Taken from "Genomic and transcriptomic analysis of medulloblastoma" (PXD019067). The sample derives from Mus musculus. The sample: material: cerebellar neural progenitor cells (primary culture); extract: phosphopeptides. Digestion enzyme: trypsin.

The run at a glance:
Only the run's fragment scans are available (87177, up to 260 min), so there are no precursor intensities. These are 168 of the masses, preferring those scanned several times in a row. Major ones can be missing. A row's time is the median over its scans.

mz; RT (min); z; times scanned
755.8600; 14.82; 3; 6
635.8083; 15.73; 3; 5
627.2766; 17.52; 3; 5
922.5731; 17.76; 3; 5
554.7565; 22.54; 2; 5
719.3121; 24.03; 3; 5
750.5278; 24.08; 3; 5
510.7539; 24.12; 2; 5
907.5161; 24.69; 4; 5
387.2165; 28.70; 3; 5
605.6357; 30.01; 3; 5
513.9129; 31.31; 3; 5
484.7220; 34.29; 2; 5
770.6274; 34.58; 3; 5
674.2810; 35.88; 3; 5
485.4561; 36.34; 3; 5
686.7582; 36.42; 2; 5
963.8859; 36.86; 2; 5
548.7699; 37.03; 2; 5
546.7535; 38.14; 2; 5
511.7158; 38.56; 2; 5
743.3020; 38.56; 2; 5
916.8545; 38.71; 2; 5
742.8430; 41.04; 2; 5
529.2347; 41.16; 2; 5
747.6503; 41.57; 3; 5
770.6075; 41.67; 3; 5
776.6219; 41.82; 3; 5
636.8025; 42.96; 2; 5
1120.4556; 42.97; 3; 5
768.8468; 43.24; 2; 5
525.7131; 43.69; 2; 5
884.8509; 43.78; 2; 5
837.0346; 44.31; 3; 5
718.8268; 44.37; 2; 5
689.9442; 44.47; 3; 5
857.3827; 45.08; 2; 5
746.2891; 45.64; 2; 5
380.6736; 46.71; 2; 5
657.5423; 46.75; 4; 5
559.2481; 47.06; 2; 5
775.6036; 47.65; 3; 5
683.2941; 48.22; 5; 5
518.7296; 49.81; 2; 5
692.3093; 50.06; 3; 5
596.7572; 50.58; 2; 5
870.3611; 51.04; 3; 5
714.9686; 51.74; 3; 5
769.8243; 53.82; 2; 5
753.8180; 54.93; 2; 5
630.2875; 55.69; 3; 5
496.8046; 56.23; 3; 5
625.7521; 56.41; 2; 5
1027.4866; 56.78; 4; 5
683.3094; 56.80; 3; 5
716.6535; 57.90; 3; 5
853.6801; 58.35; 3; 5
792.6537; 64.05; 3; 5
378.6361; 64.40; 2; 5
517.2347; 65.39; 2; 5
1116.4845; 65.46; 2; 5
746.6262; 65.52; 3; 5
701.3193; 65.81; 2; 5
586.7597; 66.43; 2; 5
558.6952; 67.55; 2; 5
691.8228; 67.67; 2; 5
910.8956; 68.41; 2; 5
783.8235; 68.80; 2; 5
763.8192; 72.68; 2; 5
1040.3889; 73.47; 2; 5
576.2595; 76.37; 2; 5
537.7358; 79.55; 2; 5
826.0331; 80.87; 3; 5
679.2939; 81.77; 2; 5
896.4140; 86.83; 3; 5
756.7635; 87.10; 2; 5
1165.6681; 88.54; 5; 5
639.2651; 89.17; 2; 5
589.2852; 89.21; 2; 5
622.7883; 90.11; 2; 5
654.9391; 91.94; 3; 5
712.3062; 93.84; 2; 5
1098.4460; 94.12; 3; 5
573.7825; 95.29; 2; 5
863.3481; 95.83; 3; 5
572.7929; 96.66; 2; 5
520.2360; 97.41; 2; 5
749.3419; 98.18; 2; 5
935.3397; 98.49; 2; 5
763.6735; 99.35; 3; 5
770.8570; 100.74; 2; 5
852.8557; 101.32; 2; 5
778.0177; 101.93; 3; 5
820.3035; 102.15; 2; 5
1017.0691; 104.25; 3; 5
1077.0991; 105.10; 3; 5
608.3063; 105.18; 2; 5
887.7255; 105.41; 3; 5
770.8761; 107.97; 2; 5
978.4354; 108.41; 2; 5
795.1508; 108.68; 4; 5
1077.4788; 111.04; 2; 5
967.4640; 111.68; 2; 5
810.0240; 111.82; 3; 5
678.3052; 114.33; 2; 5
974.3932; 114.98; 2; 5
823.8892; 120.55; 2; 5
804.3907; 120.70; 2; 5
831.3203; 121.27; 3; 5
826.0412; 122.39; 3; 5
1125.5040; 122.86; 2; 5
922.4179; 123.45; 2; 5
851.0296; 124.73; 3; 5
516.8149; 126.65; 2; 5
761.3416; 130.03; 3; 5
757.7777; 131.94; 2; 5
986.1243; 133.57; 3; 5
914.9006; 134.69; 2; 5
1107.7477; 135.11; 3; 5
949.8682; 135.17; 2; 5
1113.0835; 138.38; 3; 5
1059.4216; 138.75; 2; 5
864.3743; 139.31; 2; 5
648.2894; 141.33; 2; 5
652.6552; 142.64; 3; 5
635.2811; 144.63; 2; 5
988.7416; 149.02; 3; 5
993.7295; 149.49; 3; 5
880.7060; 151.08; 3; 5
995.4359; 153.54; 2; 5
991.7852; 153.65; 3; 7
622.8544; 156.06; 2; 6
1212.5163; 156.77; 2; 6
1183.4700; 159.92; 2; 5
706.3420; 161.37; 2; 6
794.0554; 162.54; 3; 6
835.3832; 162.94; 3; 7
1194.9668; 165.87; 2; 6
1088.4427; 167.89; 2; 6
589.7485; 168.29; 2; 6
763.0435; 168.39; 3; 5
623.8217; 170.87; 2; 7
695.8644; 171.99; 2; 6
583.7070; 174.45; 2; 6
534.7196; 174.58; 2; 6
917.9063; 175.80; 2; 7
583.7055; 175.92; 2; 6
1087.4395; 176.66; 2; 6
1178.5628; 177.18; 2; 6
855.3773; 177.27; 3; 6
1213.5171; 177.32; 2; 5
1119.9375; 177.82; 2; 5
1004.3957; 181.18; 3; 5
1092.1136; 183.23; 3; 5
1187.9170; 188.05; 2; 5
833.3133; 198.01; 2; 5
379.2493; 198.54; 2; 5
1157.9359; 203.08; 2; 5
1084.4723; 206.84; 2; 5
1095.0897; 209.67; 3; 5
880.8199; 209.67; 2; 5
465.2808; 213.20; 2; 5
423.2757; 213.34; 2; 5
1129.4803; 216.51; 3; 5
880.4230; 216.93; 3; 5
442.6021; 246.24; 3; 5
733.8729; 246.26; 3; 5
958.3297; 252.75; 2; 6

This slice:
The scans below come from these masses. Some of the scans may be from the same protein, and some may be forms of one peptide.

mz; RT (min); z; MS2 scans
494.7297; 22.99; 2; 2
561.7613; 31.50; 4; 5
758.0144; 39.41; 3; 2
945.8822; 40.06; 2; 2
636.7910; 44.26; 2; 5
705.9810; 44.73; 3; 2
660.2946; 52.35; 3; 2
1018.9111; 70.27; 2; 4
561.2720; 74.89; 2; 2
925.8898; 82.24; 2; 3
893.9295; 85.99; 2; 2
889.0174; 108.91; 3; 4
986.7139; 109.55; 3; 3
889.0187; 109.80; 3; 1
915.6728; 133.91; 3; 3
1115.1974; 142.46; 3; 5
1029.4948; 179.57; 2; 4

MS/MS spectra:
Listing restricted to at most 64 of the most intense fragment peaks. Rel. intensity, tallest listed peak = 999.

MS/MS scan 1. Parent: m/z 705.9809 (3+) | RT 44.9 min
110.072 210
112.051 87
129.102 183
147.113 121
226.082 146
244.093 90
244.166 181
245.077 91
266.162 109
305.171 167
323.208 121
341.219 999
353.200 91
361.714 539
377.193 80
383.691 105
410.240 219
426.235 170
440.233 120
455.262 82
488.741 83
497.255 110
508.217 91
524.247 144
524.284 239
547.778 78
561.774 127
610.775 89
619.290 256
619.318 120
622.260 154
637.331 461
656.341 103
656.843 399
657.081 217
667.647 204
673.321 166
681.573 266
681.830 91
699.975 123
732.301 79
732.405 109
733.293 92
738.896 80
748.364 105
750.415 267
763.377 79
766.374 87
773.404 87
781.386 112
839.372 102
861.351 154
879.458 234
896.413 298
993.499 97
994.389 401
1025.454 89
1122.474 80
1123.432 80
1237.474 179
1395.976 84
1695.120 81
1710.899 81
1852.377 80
Likeliest peptide: HKEELLENEDEQNS(+79.97)PPK
P(correct): 0.99
Protein: Sister chromatid cohesion protein PDS5 homolog B (Pds5b, Q4VA53)
Annotated peaks:
y3	341.219
b5	637.331
y8	994.389
y8-H3PO4	896.413
b6	750.415
b10 2+	619.290
y5-H3PO4	524.284
b7	879.458
y4-H3PO4	410.240
Imm-H	110.072
y1-H2O	129.102
y2	244.166
y10	1237.474
precursor-H3PO4 3+	673.321
y5	622.260
internal-EN-H2O	226.082
b4	524.247
b9 2+	561.774
precursor-H2O 3+	699.975
y3-H2O	323.208
y1	147.113
b7 2+	440.233
b5-H2O	619.318
y7-H3PO4	781.386
b8 2+	497.255
b2	266.162
b6-H2O	732.405
b14-H3PO4 2+	839.372
b8	993.499
y6-NH3	733.293
internal-ED	245.077
y4	508.217
internal-EN	244.093
y9-H3PO4	1025.454
b10-NH3 2+	610.775
b8-NH3 2+	488.741
b3-H2O	377.193
y9	1123.432

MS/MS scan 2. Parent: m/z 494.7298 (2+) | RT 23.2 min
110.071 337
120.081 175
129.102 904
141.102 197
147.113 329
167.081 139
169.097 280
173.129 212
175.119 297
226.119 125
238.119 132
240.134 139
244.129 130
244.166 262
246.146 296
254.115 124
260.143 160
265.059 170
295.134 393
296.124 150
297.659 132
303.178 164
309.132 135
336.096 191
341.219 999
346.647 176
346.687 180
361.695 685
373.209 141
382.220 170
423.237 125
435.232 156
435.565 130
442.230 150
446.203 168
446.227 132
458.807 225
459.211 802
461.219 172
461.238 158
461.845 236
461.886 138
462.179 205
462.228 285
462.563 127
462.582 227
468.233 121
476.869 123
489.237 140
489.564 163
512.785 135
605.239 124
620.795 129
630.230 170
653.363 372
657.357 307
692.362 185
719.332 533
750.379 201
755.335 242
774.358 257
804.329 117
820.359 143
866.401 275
Likeliest peptide: APS(+79.97)PSQPPK
P(correct): 0.99
Protein: Sister chromatid cohesion protein PDS5 homolog B (Pds5b, Q4VA53)
Annotated peaks:
y3	341.219
y1-H2O	129.102
y8 2+	459.211
y7-H3PO4 2+	361.695
y6	653.363
y1	147.113
b2	169.097
y2	244.166
a2	141.102
b3	336.096
b6-H2O	630.230
y7	820.359
b3-H3PO4	238.119

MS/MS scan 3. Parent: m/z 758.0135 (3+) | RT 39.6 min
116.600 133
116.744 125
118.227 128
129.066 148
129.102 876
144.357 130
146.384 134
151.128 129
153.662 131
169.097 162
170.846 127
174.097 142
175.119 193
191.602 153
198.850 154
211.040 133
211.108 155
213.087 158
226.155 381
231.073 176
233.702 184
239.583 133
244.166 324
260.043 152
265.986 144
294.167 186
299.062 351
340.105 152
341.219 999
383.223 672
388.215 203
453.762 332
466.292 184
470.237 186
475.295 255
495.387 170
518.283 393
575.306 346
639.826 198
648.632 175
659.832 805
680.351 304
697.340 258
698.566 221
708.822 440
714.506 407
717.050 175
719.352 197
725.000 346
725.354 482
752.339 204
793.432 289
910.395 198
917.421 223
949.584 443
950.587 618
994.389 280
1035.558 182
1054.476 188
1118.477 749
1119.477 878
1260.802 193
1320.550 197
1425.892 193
Against scan 1, this peptide measures about 156.10 Da heavier. Recurring here: scan 1's y2, y3 and y8. Shifted by that mass, divided by the ion's charge: scan 1's b4 to 680.351 (b5 here), b5 to 793.432 (b6 here), b7 to 1035.558 (b8 here), b7 2+ to 518.283 (b8 2+ here), b8 2+ to 575.306 (b9 2+ here).
Likeliest peptide: RHKEELLENEDEQNS(+79.97)PPK
P(correct): 0.99
Protein: Sister chromatid cohesion protein PDS5 homolog B (Pds5b, Q4VA53)
Annotated peaks:
y3	341.219
y1-H2O	129.102
precursor-H3PO4 3+	725.354
b8 2+	518.283
y2-H2O	226.155
b9 2+	575.306
b7 2+	453.762
y2	244.166
b5	680.351
b6	793.432
y8	994.389
b11 2+	697.340
b15-H3PO4 2+	917.421
precursor-NH3 3+	752.339
b6-H2O 2+	388.215
b10 2+	639.826
b2	294.167
b8	1035.558

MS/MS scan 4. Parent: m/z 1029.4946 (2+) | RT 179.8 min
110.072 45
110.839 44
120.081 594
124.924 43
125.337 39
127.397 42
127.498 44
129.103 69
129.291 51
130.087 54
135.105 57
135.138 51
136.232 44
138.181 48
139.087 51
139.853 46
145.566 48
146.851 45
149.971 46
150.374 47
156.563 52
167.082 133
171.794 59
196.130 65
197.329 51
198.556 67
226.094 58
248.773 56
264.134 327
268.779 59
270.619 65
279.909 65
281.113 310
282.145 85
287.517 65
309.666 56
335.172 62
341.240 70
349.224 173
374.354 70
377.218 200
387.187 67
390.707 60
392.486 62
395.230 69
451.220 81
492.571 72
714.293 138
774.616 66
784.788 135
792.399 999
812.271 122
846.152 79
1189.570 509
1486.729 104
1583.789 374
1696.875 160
Likeliest peptide: S(+79.97)PPLPPSLPLTGTAEEESR
P(correct): 0.90
Protein: Echinoderm microtubule-associated protein-like 4 (Eml4, Q3UMY5)
Annotated peaks:
y15 2+	792.399
y11	1189.570
y15	1583.789
b3-H3PO4	264.134
b4-H3PO4	377.218
y16	1696.875
b2-H3PO4	167.082
y14	1486.729
internal-PPS	282.145
internal-LPPS	395.230

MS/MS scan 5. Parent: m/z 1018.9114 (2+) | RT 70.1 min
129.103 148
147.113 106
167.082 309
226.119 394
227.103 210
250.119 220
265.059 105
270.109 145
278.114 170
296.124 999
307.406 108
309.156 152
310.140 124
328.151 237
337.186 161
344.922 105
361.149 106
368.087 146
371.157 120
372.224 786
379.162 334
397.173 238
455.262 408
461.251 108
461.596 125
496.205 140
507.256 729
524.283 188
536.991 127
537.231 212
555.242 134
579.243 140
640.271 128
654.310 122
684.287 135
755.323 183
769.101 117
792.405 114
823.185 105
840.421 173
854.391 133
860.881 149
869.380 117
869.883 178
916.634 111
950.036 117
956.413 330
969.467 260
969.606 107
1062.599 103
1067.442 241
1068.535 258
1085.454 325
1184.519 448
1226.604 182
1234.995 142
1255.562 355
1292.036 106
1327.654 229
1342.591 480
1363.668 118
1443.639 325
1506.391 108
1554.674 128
Likeliest peptide: AES(+79.97)PETSAVESTQST(+79.97)PQK
P(correct): 0.90
Not ruled out: AES(+79.97)PETSAVESTQS(+79.97)TPQK - 0.05
The peaks do not settle the modification site.
Protein: Sister chromatid cohesion protein PDS5 homolog B (Pds5b, Q4VA53)
Annotated peaks for the leading candidate:
y3	372.224
y12	1342.591
y10	1184.519
y4-H3PO4	455.262
y11	1255.562
y8	956.413
y9	1085.454
y13	1443.639
y9-H2O	1067.442
internal-PET	328.151
b8-H3PO4	755.323
y16-H3PO4 2+	869.883
y1-H2O	129.103
b3	368.087
b3-H3PO4	270.109
b5-H3PO4	496.205
b7-H3PO4	684.287
b9-H3PO4	854.391
y5	640.271
y14-H2O	1554.674
internal-PET-H2O	310.140
y7	869.380
y1	147.113

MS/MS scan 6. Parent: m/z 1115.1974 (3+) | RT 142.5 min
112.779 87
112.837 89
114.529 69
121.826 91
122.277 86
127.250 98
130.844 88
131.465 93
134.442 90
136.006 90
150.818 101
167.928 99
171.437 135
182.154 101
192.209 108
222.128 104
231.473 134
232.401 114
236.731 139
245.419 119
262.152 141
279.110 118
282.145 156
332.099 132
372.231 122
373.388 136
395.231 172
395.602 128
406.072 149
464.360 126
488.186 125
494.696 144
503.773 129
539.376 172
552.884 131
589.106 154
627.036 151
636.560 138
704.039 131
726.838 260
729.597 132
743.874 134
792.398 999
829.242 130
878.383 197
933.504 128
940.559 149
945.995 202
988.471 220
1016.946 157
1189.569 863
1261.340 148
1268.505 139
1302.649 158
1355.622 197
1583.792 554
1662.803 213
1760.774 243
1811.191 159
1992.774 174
Compared with scan 4, this peptide measures about 1285.60 Da heavier. Recurring here: scan 4's y11, y15 and y15 2+.
Likeliest peptide: TPASSSETARPSNS(+79.97)PPLPPSLPLTGTAEEESR
P(correct): 0.60
Not ruled out: TPASSSETARPS(+79.97)NSPPLPPSLPLTGTAEEESR - 0.15; T(+79.97)PASSSETARPSNSPPLPPSLPLTGTAEEESR - 0.10; another sequence or form - 0.15
The peaks do not settle the modification site.
Protein: Echinoderm microtubule-associated protein-like 4 (Eml4, Q3UMY5)
Annotated peaks for the leading candidate:
y15 2+	792.398
y11	1189.569
y15	1583.792
b15-H3PO4 2+	726.838
b17	1760.774
b10	988.471
b17-H3PO4	1662.803
y18 2+	945.995
b14-H3PO4	1355.622
y8	878.383
internal-LPPS	395.231
y12	1302.649
internal-PPS	282.145
y2	262.152
y14 2+	743.874

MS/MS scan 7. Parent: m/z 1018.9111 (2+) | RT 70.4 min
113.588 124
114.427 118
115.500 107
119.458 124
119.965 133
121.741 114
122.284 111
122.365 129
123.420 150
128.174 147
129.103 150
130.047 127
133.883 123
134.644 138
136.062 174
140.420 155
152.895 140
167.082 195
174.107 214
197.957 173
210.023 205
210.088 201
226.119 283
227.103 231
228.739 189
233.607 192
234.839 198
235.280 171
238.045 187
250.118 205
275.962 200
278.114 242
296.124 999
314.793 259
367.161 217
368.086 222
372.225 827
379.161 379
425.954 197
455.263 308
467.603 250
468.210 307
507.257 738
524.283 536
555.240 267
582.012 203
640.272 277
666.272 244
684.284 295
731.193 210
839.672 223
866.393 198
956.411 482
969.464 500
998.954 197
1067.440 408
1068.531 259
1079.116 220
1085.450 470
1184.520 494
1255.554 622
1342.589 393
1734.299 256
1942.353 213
The same precursor as scan 5 and at about the same time. Recurring here: that scan's b3, y3, y5, y8, y9, y10, y11 and y12.
Likeliest peptide: AES(+79.97)PETSAVESTQST(+79.97)PQK
P(correct): 0.90
Not ruled out: AES(+79.97)PETSAVESTQS(+79.97)TPQK - 0.10
The peaks do not settle the modification site.
Protein: Sister chromatid cohesion protein PDS5 homolog B (Pds5b, Q4VA53)
Annotated peaks for the leading candidate:
y3	372.225
y11	1255.554
y10	1184.520
y8	956.411
y9	1085.450
y9-H2O	1067.440
y12	1342.589
y4-H3PO4	455.263
b7-H3PO4	684.284
y5	640.272
b3	368.086
b4-H3PO4	367.161
y1-H2O	129.103

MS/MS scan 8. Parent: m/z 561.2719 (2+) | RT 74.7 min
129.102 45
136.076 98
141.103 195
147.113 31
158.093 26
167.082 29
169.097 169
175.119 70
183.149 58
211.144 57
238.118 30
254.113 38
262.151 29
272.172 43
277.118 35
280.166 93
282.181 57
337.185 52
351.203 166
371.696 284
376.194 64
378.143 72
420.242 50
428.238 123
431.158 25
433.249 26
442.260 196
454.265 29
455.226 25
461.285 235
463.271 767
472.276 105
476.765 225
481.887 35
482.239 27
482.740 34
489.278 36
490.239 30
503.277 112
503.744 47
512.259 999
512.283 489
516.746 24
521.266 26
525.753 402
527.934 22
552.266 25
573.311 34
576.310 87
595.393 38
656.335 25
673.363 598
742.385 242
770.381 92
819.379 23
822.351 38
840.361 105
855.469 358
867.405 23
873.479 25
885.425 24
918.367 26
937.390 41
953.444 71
Likeliest peptide: APLS(+79.97)PSLNSR
P(correct): 0.90
Annotated peaks:
y6	673.363
precursor-H3PO4 2+	512.283
y9 2+	525.753
y8-H3PO4	855.469
y7-H3PO4 2+	371.696
y7-H3PO4	742.385
y9-H3PO4 2+	476.765
a2	141.103
b2	169.097
b4-H3PO4	351.203
y8-H3PO4 2+	428.238
y7	840.361
y5	576.310
internal-PLS(+79.97)	378.143
y8	953.444
y1	175.119
y3	376.194
internal-PL-CO	183.149
internal-PL	211.144
b3	282.181
y6 2+	337.185
y7-H2O	822.351
y4	489.278
y2	262.151
y1-NH3	158.093
y6-NH3	656.335
precursor-H2O 2+	552.266
y9-H2O 2+	516.746

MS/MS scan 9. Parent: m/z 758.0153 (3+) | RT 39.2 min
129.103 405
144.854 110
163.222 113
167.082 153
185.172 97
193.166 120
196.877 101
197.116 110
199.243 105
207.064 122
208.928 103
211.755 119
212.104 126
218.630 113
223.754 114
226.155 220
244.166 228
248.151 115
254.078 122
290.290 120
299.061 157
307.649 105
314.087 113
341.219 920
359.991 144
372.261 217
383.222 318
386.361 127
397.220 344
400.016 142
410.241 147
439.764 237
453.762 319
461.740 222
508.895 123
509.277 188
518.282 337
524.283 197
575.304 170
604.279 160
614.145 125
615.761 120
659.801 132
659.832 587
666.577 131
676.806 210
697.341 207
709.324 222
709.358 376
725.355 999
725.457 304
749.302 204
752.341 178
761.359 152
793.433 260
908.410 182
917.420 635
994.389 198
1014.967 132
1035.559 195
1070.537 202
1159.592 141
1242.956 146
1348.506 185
Same precursor as scan 3 and at about the same time. Shared peaks include that scan's b7 2+, b8, b8 2+, b9 2+, b11 2+, y2, y3 and y8.
Likeliest peptide: RHKEELLENEDEQNS(+79.97)PPK
P(correct): 0.99
Protein: Sister chromatid cohesion protein PDS5 homolog B (Pds5b, Q4VA53)
Annotated peaks:
precursor-H3PO4 3+	725.355
y3	341.219
b15-H3PO4 2+	917.420
y1-H2O	129.103
b6 2+	397.220
b8 2+	518.282
b7 2+	453.762
b6	793.433
y2	244.166
y2-H2O	226.155
b11 2+	697.341
y8	994.389
y5-H3PO4	524.283
b8	1035.559
b8-H2O 2+	509.277
y11-H2O	1348.506
precursor-NH3 3+	752.341
b9 2+	575.304
y4-H3PO4	410.241

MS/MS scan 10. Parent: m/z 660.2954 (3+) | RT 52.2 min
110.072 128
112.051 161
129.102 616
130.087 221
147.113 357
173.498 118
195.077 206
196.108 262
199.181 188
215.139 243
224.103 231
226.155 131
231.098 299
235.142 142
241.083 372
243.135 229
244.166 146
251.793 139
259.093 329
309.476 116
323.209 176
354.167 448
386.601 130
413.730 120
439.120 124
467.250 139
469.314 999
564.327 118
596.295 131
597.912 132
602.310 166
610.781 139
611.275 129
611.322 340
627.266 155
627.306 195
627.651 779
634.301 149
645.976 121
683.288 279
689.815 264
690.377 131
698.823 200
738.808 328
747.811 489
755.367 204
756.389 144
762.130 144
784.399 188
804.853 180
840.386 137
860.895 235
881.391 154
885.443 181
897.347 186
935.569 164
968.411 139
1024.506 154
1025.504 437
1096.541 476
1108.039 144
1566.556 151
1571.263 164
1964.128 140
Likeliest peptide: EELLENEDEQNS(+79.97)PPKK
P(correct): 0.90
Protein: Sister chromatid cohesion protein PDS5 homolog B (Pds5b, Q4VA53)
Annotated peaks:
y4	469.314
y1-H2O	129.102
y12 2+	747.811
b3-H2O	354.167
b2-H2O	241.083
y1	147.113
b2	259.093
y12-H2O 2+	738.808
a2	231.098
y11 2+	683.288
y14 2+	860.895
y1-NH3	130.087
y13-H3PO4 2+	755.367
y12-H3PO4 2+	698.823
internal-PPK	323.209
y9-H3PO4	1024.506
y11-H3PO4 2+	634.301
b4-H2O	467.250
b5-H2O	596.295

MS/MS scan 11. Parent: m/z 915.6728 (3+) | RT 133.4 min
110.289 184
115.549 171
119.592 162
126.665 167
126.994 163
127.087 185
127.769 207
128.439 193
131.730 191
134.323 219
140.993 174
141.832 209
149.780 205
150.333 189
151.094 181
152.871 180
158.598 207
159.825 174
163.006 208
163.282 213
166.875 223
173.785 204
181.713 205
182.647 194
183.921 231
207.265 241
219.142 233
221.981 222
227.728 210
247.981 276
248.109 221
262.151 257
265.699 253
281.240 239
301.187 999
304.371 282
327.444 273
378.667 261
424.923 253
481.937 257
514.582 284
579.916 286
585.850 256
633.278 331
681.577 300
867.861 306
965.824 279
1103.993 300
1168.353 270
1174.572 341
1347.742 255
Likeliest peptide: LDSSEM(+15.99)DHSENEDYTMS(+79.97)S(+79.97)PLPGK
P(correct): 0.10
Not ruled out: LDS(+79.97)SEM(+15.99)DHSENEDYTMSS(+79.97)PLPGK - 0.05; LDSS(+79.97)EM(+15.99)DHSENEDYTMSS(+79.97)PLPGK - 0.05; LDSSEM(+15.99)DHSENEDYT(+79.97)MSS(+79.97)PLPGK - 0.05; another sequence or form - 0.75
The peaks do not settle the modification site.
Protein: Sister chromatid cohesion protein PDS5 homolog B (Pds5b, Q4VA53), if the peptide is right
Annotated peaks for the leading candidate:
y3	301.187
y3 2+	151.094

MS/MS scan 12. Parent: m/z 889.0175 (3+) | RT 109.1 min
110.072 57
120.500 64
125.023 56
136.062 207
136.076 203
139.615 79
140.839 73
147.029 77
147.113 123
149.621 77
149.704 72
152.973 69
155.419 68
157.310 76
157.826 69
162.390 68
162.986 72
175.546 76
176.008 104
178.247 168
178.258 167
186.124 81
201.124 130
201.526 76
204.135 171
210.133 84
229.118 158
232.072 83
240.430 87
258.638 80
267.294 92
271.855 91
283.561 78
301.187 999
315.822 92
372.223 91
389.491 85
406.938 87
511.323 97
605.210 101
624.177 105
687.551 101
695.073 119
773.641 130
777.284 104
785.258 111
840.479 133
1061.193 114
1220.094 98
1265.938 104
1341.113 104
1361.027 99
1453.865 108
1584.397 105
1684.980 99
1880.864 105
Likeliest peptide: LDSSEMDHSENEDYTM(+15.99)SS(+79.97)PLPGK
P(correct): 0.20
Not ruled out: LDSSEMDHS(+79.97)ENEDYTM(+15.99)SSPLPGK - 0.10; LDSS(+79.97)EMDHSENEDYTM(+15.99)SSPLPGK - 0.10; LDSSEMDHSENEDYTM(+15.99)S(+79.97)SPLPGK - 0.05; another sequence or form - 0.55
The peaks do not settle the modification site.
Protein: Sister chromatid cohesion protein PDS5 homolog B (Pds5b, Q4VA53), if the peptide is right
Annotated peaks for the leading candidate:
y3	301.187
Imm-Y	136.076
y2	204.135
b2	229.118
a2	201.124
y1	147.113
y5	511.323
y2-H2O	186.124
Imm-H	110.072

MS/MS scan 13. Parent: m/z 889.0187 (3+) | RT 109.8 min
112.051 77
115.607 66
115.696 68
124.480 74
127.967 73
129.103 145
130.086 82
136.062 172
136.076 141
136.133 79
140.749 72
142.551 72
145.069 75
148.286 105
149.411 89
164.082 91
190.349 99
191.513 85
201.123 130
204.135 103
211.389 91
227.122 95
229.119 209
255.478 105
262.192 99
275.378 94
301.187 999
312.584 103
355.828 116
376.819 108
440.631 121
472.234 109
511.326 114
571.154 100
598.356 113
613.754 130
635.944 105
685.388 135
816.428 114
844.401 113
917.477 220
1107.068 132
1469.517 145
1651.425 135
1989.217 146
Likeliest peptide: LDSSEM(+15.99)DHS(+79.97)ENEDYTMSSPLPGK
P(correct): 0.35
Not ruled out: LDSS(+79.97)EM(+15.99)DHSENEDYTMSSPLPGK - 0.25; LDS(+79.97)SEM(+15.99)DHSENEDYTMSSPLPGK - 0.20; another sequence or form - 0.20
The peaks do not settle the modification site.
Protein: Sister chromatid cohesion protein PDS5 homolog B (Pds5b, Q4VA53)
Annotated peaks for the leading candidate:
y3	301.187
y9	917.477
b2	229.119
y1-H2O	129.103
Imm-Y	136.076
y7	685.388
a2	201.123
y8	816.428
y5	511.326
y6	598.356
y2	204.135
y1-NH3	130.086

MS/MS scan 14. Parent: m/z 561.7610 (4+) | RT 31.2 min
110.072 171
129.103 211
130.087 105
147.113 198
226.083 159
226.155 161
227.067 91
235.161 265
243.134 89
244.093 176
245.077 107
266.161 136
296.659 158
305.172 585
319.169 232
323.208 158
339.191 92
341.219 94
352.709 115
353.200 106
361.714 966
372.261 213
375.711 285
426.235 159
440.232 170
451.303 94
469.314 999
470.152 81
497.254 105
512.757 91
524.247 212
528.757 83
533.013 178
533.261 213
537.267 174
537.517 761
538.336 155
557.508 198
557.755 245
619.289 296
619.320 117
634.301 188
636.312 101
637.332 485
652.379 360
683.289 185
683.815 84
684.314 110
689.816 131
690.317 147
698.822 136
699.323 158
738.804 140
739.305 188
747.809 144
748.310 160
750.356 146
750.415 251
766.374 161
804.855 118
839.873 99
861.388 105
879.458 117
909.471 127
Relative to scan 1, the neutral mass is about 128.09 Da heavier. Shared peaks include scan 1's b4, b5, b6, b7, b7 2+, b8 2+, b10 2+ and y1. Shifted by that mass: scan 1's y2 to 372.261 (y3 here), y3 to 469.314 (y4 here), y4 to 636.312 (y5 here), y5 to 750.356 (y6 here).
Likeliest peptide: HKEELLENEDEQNS(+79.97)PPKK
P(correct): 0.99
Protein: Sister chromatid cohesion protein PDS5 homolog B (Pds5b, Q4VA53)
Annotated peaks:
y4	469.314
b5	637.332
y6-H3PO4	652.379
b10 2+	619.289
b6 2+	375.711
y4 2+	235.161
b6	750.415
precursor-NH3 4+ iso1	557.755
b5 2+	319.169
y3	372.261
b4	524.247
y1-H2O	129.103
precursor-NH3 4+	557.508
y1	147.113
y11-H3PO4 2+	634.301
y12-H2O 2+ iso1	739.305
y11 2+	683.289
internal-EN	244.093
precursor-H3PO4 4+	537.267
Imm-H	110.072
b7 2+	440.232
internal-PK	226.155
y12 2+ iso1	748.310
internal-EN-H2O	226.083
internal-PPK	323.208
y12-H3PO4 2+ iso1	699.323
y5-H3PO4	538.336
y6	750.356
y12 2+	747.809
y12-H2O 2+	738.804
b2	266.161
y12-H3PO4 2+	698.822
y8-H3PO4	909.471
b13 2+	804.855
b5-H2O	619.320
b7	879.458
b11 2+ iso1	684.314
internal-ED	245.077
y1-NH3	130.087
b8 2+	497.254
y7-NH3	861.388
y5	636.312
y4-H2O	451.303
y9-H3PO4 2+	512.757
internal-ED-H2O	227.067
internal-EL	243.134
b11 2+	683.815

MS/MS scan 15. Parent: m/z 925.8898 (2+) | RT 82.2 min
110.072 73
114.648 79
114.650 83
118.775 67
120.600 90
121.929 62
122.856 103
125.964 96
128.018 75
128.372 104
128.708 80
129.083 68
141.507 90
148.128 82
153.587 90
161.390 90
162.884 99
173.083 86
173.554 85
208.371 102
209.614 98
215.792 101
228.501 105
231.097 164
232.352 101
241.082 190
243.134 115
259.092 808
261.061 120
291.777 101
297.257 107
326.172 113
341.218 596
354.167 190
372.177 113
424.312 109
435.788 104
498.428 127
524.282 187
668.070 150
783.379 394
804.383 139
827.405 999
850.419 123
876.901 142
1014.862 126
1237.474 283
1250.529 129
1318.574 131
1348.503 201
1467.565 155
Relative to scan 1, this peptide measures about 265.16 Da lighter. Recurring here: scan 1's y3 and y10. Shifted by that mass: that scan's b4 to 259.092 (b2 here), b5 to 372.177 (b3 here).
Likeliest peptide: EELLENEDEQNS(+79.97)PPK
P(correct): 0.90
Protein: Sister chromatid cohesion protein PDS5 homolog B (Pds5b, Q4VA53)
Annotated peaks:
b2	259.092
y3	341.218
y10	1237.474
y11-H2O	1348.503
b3-H2O	354.167
b2-H2O	241.082
y5-H3PO4	524.282
a2	231.097
precursor-H3PO4 2+	876.901
b3	372.177

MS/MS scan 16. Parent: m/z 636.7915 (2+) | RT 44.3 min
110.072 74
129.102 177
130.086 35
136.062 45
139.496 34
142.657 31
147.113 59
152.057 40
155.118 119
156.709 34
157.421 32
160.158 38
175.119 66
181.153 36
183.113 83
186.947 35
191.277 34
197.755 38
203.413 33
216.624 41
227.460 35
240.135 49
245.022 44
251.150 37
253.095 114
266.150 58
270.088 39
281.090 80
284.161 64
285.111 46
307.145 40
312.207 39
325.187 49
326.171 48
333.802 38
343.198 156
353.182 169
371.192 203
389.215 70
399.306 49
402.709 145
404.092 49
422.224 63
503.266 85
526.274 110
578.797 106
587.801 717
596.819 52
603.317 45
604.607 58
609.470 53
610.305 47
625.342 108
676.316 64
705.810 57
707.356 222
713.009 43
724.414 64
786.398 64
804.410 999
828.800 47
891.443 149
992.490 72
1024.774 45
Likeliest peptide: S(+79.97)ITSPPSTSSTK
P(correct): 0.99
Protein: Nuclear factor 1 X-type (Nfix, P70257)
Annotated peaks:
y8	804.410
precursor-H3PO4 2+	587.801
y7	707.356
b4-H3PO4	371.192
y1-H2O	129.102
y9	891.443
y8 2+	402.709
a2	253.095
b2-H3PO4	183.113
b2	281.090
y10	992.490
b3-H3PO4	284.161
y8-H2O	786.398
y4	422.224
y1	147.113
y6	610.305
y1-NH3	130.086

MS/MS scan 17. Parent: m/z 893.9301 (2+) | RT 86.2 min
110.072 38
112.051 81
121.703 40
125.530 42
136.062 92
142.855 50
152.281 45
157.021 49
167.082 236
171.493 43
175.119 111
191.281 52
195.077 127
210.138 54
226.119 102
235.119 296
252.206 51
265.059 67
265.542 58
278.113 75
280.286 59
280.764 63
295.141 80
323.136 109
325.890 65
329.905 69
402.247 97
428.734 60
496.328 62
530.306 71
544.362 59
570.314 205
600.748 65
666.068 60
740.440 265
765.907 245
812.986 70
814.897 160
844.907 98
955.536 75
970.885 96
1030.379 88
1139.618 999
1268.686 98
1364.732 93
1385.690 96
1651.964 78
Likeliest peptide: ASPS(+79.97)PQPSSQPLQINR
P(correct): 0.99
Protein: Echinoderm microtubule-associated protein-like 4 (Eml4, Q3UMY5)
Annotated peaks:
y10	1139.618
y6	740.440
y14-H3PO4 2+	765.907
y10 2+	570.314
y14 2+	814.897
y1	175.119
internal-PQ	226.119
y3	402.247
y12	1364.732
y8	955.536
y4	530.306
internal-PS(+79.97)	265.059

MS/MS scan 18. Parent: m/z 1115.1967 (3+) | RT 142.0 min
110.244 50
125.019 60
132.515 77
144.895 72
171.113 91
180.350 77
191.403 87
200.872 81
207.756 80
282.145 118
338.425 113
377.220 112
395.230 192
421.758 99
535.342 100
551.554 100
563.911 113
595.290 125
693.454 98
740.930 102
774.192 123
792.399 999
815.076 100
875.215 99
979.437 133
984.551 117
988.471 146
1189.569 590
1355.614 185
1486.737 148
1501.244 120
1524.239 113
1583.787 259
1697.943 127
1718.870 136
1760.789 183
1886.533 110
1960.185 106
Likeliest peptide: TPASSSETARPSNS(+79.97)PPLPPSLPLTGTAEEESR
P(correct): 0.45
Not ruled out: TPASSSETARPS(+79.97)NSPPLPPSLPLTGTAEEESR - 0.10; another sequence or form - 0.45
The peaks do not settle the modification site.
Protein: Echinoderm microtubule-associated protein-like 4 (Eml4, Q3UMY5), if the peptide is right
Annotated peaks for the leading candidate:
y15 2+	792.399
y11	1189.569
y15	1583.787
internal-LPPS	395.230
b14-H3PO4	1355.614
b17	1760.789
y14	1486.737
b10	988.471
y9	979.437
y11 2+	595.290
internal-PPS	282.145
y30-H3PO4 2+	1524.239
a2	171.113

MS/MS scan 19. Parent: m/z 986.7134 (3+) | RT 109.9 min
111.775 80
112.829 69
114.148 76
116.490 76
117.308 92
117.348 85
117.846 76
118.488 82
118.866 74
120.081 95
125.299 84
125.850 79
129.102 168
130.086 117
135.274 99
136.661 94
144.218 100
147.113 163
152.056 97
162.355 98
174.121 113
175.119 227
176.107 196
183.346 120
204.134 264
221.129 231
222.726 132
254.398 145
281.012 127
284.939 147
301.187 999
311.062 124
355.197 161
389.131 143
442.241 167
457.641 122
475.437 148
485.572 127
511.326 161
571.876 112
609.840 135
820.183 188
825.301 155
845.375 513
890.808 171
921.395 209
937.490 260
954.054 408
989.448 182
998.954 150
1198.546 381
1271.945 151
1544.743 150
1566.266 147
Likeliest peptide: GRLDS(+79.97)SEM(+15.99)DHS(+79.97)ENEDYTMSSPLPGK
P(correct): 0.30
Not ruled out: GRLDSS(+79.97)EM(+15.99)DHS(+79.97)ENEDYTMSSPLPGK - 0.15; GRLDS(+79.97)S(+79.97)EM(+15.99)DHSENEDYTMSSPLPGK - 0.10; GRLDS(+79.97)SEMDHS(+79.97)ENEDYTM(+15.99)SSPLPGK - 0.05; another sequence or form - 0.40
The peaks do not settle the modification site.
Protein: Sister chromatid cohesion protein PDS5 homolog B (Pds5b, Q4VA53), if the peptide is right
Annotated peaks for the leading candidate:
y3	301.187
precursor-H3PO4 3+	954.054
y2	204.134
b15-H3PO4 2+	890.808
y1-H2O	129.102
b4	442.241
y1	147.113
y5	511.326
y1-NH3	130.086

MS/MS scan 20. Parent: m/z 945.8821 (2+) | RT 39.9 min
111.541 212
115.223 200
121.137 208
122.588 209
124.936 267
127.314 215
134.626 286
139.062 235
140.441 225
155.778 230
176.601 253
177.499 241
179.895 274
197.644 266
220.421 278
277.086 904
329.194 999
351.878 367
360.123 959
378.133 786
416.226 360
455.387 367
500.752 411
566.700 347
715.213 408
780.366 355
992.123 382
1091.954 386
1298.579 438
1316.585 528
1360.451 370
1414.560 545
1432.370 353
Likeliest peptide: M(+15.99)ETVSNASSSSNPS(+79.97)SPGR
P(correct): 0.25
Not ruled out: M(+15.99)ETVSNASS(+79.97)SSNPSSPGR - 0.15; M(+15.99)ETVSNAS(+79.97)SSSNPSSPGR - 0.15; M(+15.99)ETVSNASSSS(+79.97)NPSSPGR - 0.15; another sequence or form - 0.30
The peaks do not settle the modification site.
Protein: Sister chromatid cohesion protein PDS5 homolog B (Pds5b, Q4VA53), if the peptide is right
Annotated peaks for the leading candidate:
y3	329.194
b3-H2O	360.123
b2	277.086
b3	378.133
y14	1414.560
y14-H3PO4	1316.585
y4	416.226

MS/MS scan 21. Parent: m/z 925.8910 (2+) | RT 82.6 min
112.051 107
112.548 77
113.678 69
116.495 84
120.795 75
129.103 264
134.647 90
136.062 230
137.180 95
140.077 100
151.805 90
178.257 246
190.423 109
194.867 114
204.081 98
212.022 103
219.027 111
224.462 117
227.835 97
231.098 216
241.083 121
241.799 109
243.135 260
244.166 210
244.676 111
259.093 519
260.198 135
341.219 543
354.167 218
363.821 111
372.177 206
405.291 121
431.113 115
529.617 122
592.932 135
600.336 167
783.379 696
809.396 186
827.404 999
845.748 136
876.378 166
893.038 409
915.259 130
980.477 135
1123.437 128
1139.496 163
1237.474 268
The same precursor as scan 15 and at about the same time. Shared peaks include that scan's b2, b3, y3 and y10.
Likeliest peptide: EELLENEDEQNS(+79.97)PPK
P(correct): 0.90
Protein: Sister chromatid cohesion protein PDS5 homolog B (Pds5b, Q4VA53)
Annotated peaks:
y3	341.219
b2	259.093
y10	1237.474
y1-H2O	129.103
b3-H2O	354.167
a2	231.098
y2	244.166
b3	372.177
y10-H3PO4	1139.496
y9	1123.437
b2-H2O	241.083

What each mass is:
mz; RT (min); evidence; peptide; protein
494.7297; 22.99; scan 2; APS(+79.97)PSQPPK; Pds5b
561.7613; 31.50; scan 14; HKEELLENEDEQNS(+79.97)PPKK; Pds5b
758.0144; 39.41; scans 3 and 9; RHKEELLENEDEQNS(+79.97)PPK; Pds5b
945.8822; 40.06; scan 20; M(+15.99)ETVSNASSSSNPS(+79.97)SPGR (only a guess); Pds5b, if the peptide is right
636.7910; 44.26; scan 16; S(+79.97)ITSPPSTSSTK; Nfix
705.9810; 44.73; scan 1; HKEELLENEDEQNS(+79.97)PPK; Pds5b
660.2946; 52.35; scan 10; EELLENEDEQNS(+79.97)PPKK; Pds5b
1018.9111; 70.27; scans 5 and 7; AES(+79.97)PETSAVESTQST(+79.97)PQK (site uncertain); Pds5b
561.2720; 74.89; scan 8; APLS(+79.97)PSLNSR; -
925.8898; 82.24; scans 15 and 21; EELLENEDEQNS(+79.97)PPK; Pds5b
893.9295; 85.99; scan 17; ASPS(+79.97)PQPSSQPLQINR; Eml4
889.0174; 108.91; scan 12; LDSSEMDHSENEDYTM(+15.99)SS(+79.97)PLPGK (only a guess); Pds5b, if the peptide is right
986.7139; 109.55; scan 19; GRLDS(+79.97)SEM(+15.99)DHS(+79.97)ENEDYTMSSPLPGK (only a guess); Pds5b, if the peptide is right
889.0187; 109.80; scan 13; LDSSEM(+15.99)DHS(+79.97)ENEDYTMSSPLPGK (site uncertain); Pds5b
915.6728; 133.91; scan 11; LDSSEM(+15.99)DHSENEDYTMS(+79.97)S(+79.97)PLPGK (only a guess); Pds5b, if the peptide is right
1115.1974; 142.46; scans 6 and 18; TPASSSETARPSNS(+79.97)PPLPPSLPLTGTAEEESR (site uncertain); Eml4
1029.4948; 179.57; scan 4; S(+79.97)PPLPPSLPLTGTAEEESR; Eml4

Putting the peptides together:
- Scans 1, 2, 3, 5, 7, 9, 10, 13, 14, 15 and 21: 8 peptides of Sister chromatid cohesion protein PDS5 homolog B (Pds5b, Q4VA53). These scans cover residues 1174-1196, 1267-1285, 1354-1371 and 1379-1387 of its 1446 residues. Scans 11, 12, 19 and 20 may belong here too.
- Scans 4, 6 and 17: 3 peptides of Echinoderm microtubule-associated protein-like 4 (Eml4, Q3UMY5). These scans cover residues 143-158 and 895-926 of its 988 residues. Scan 18 may belong here too.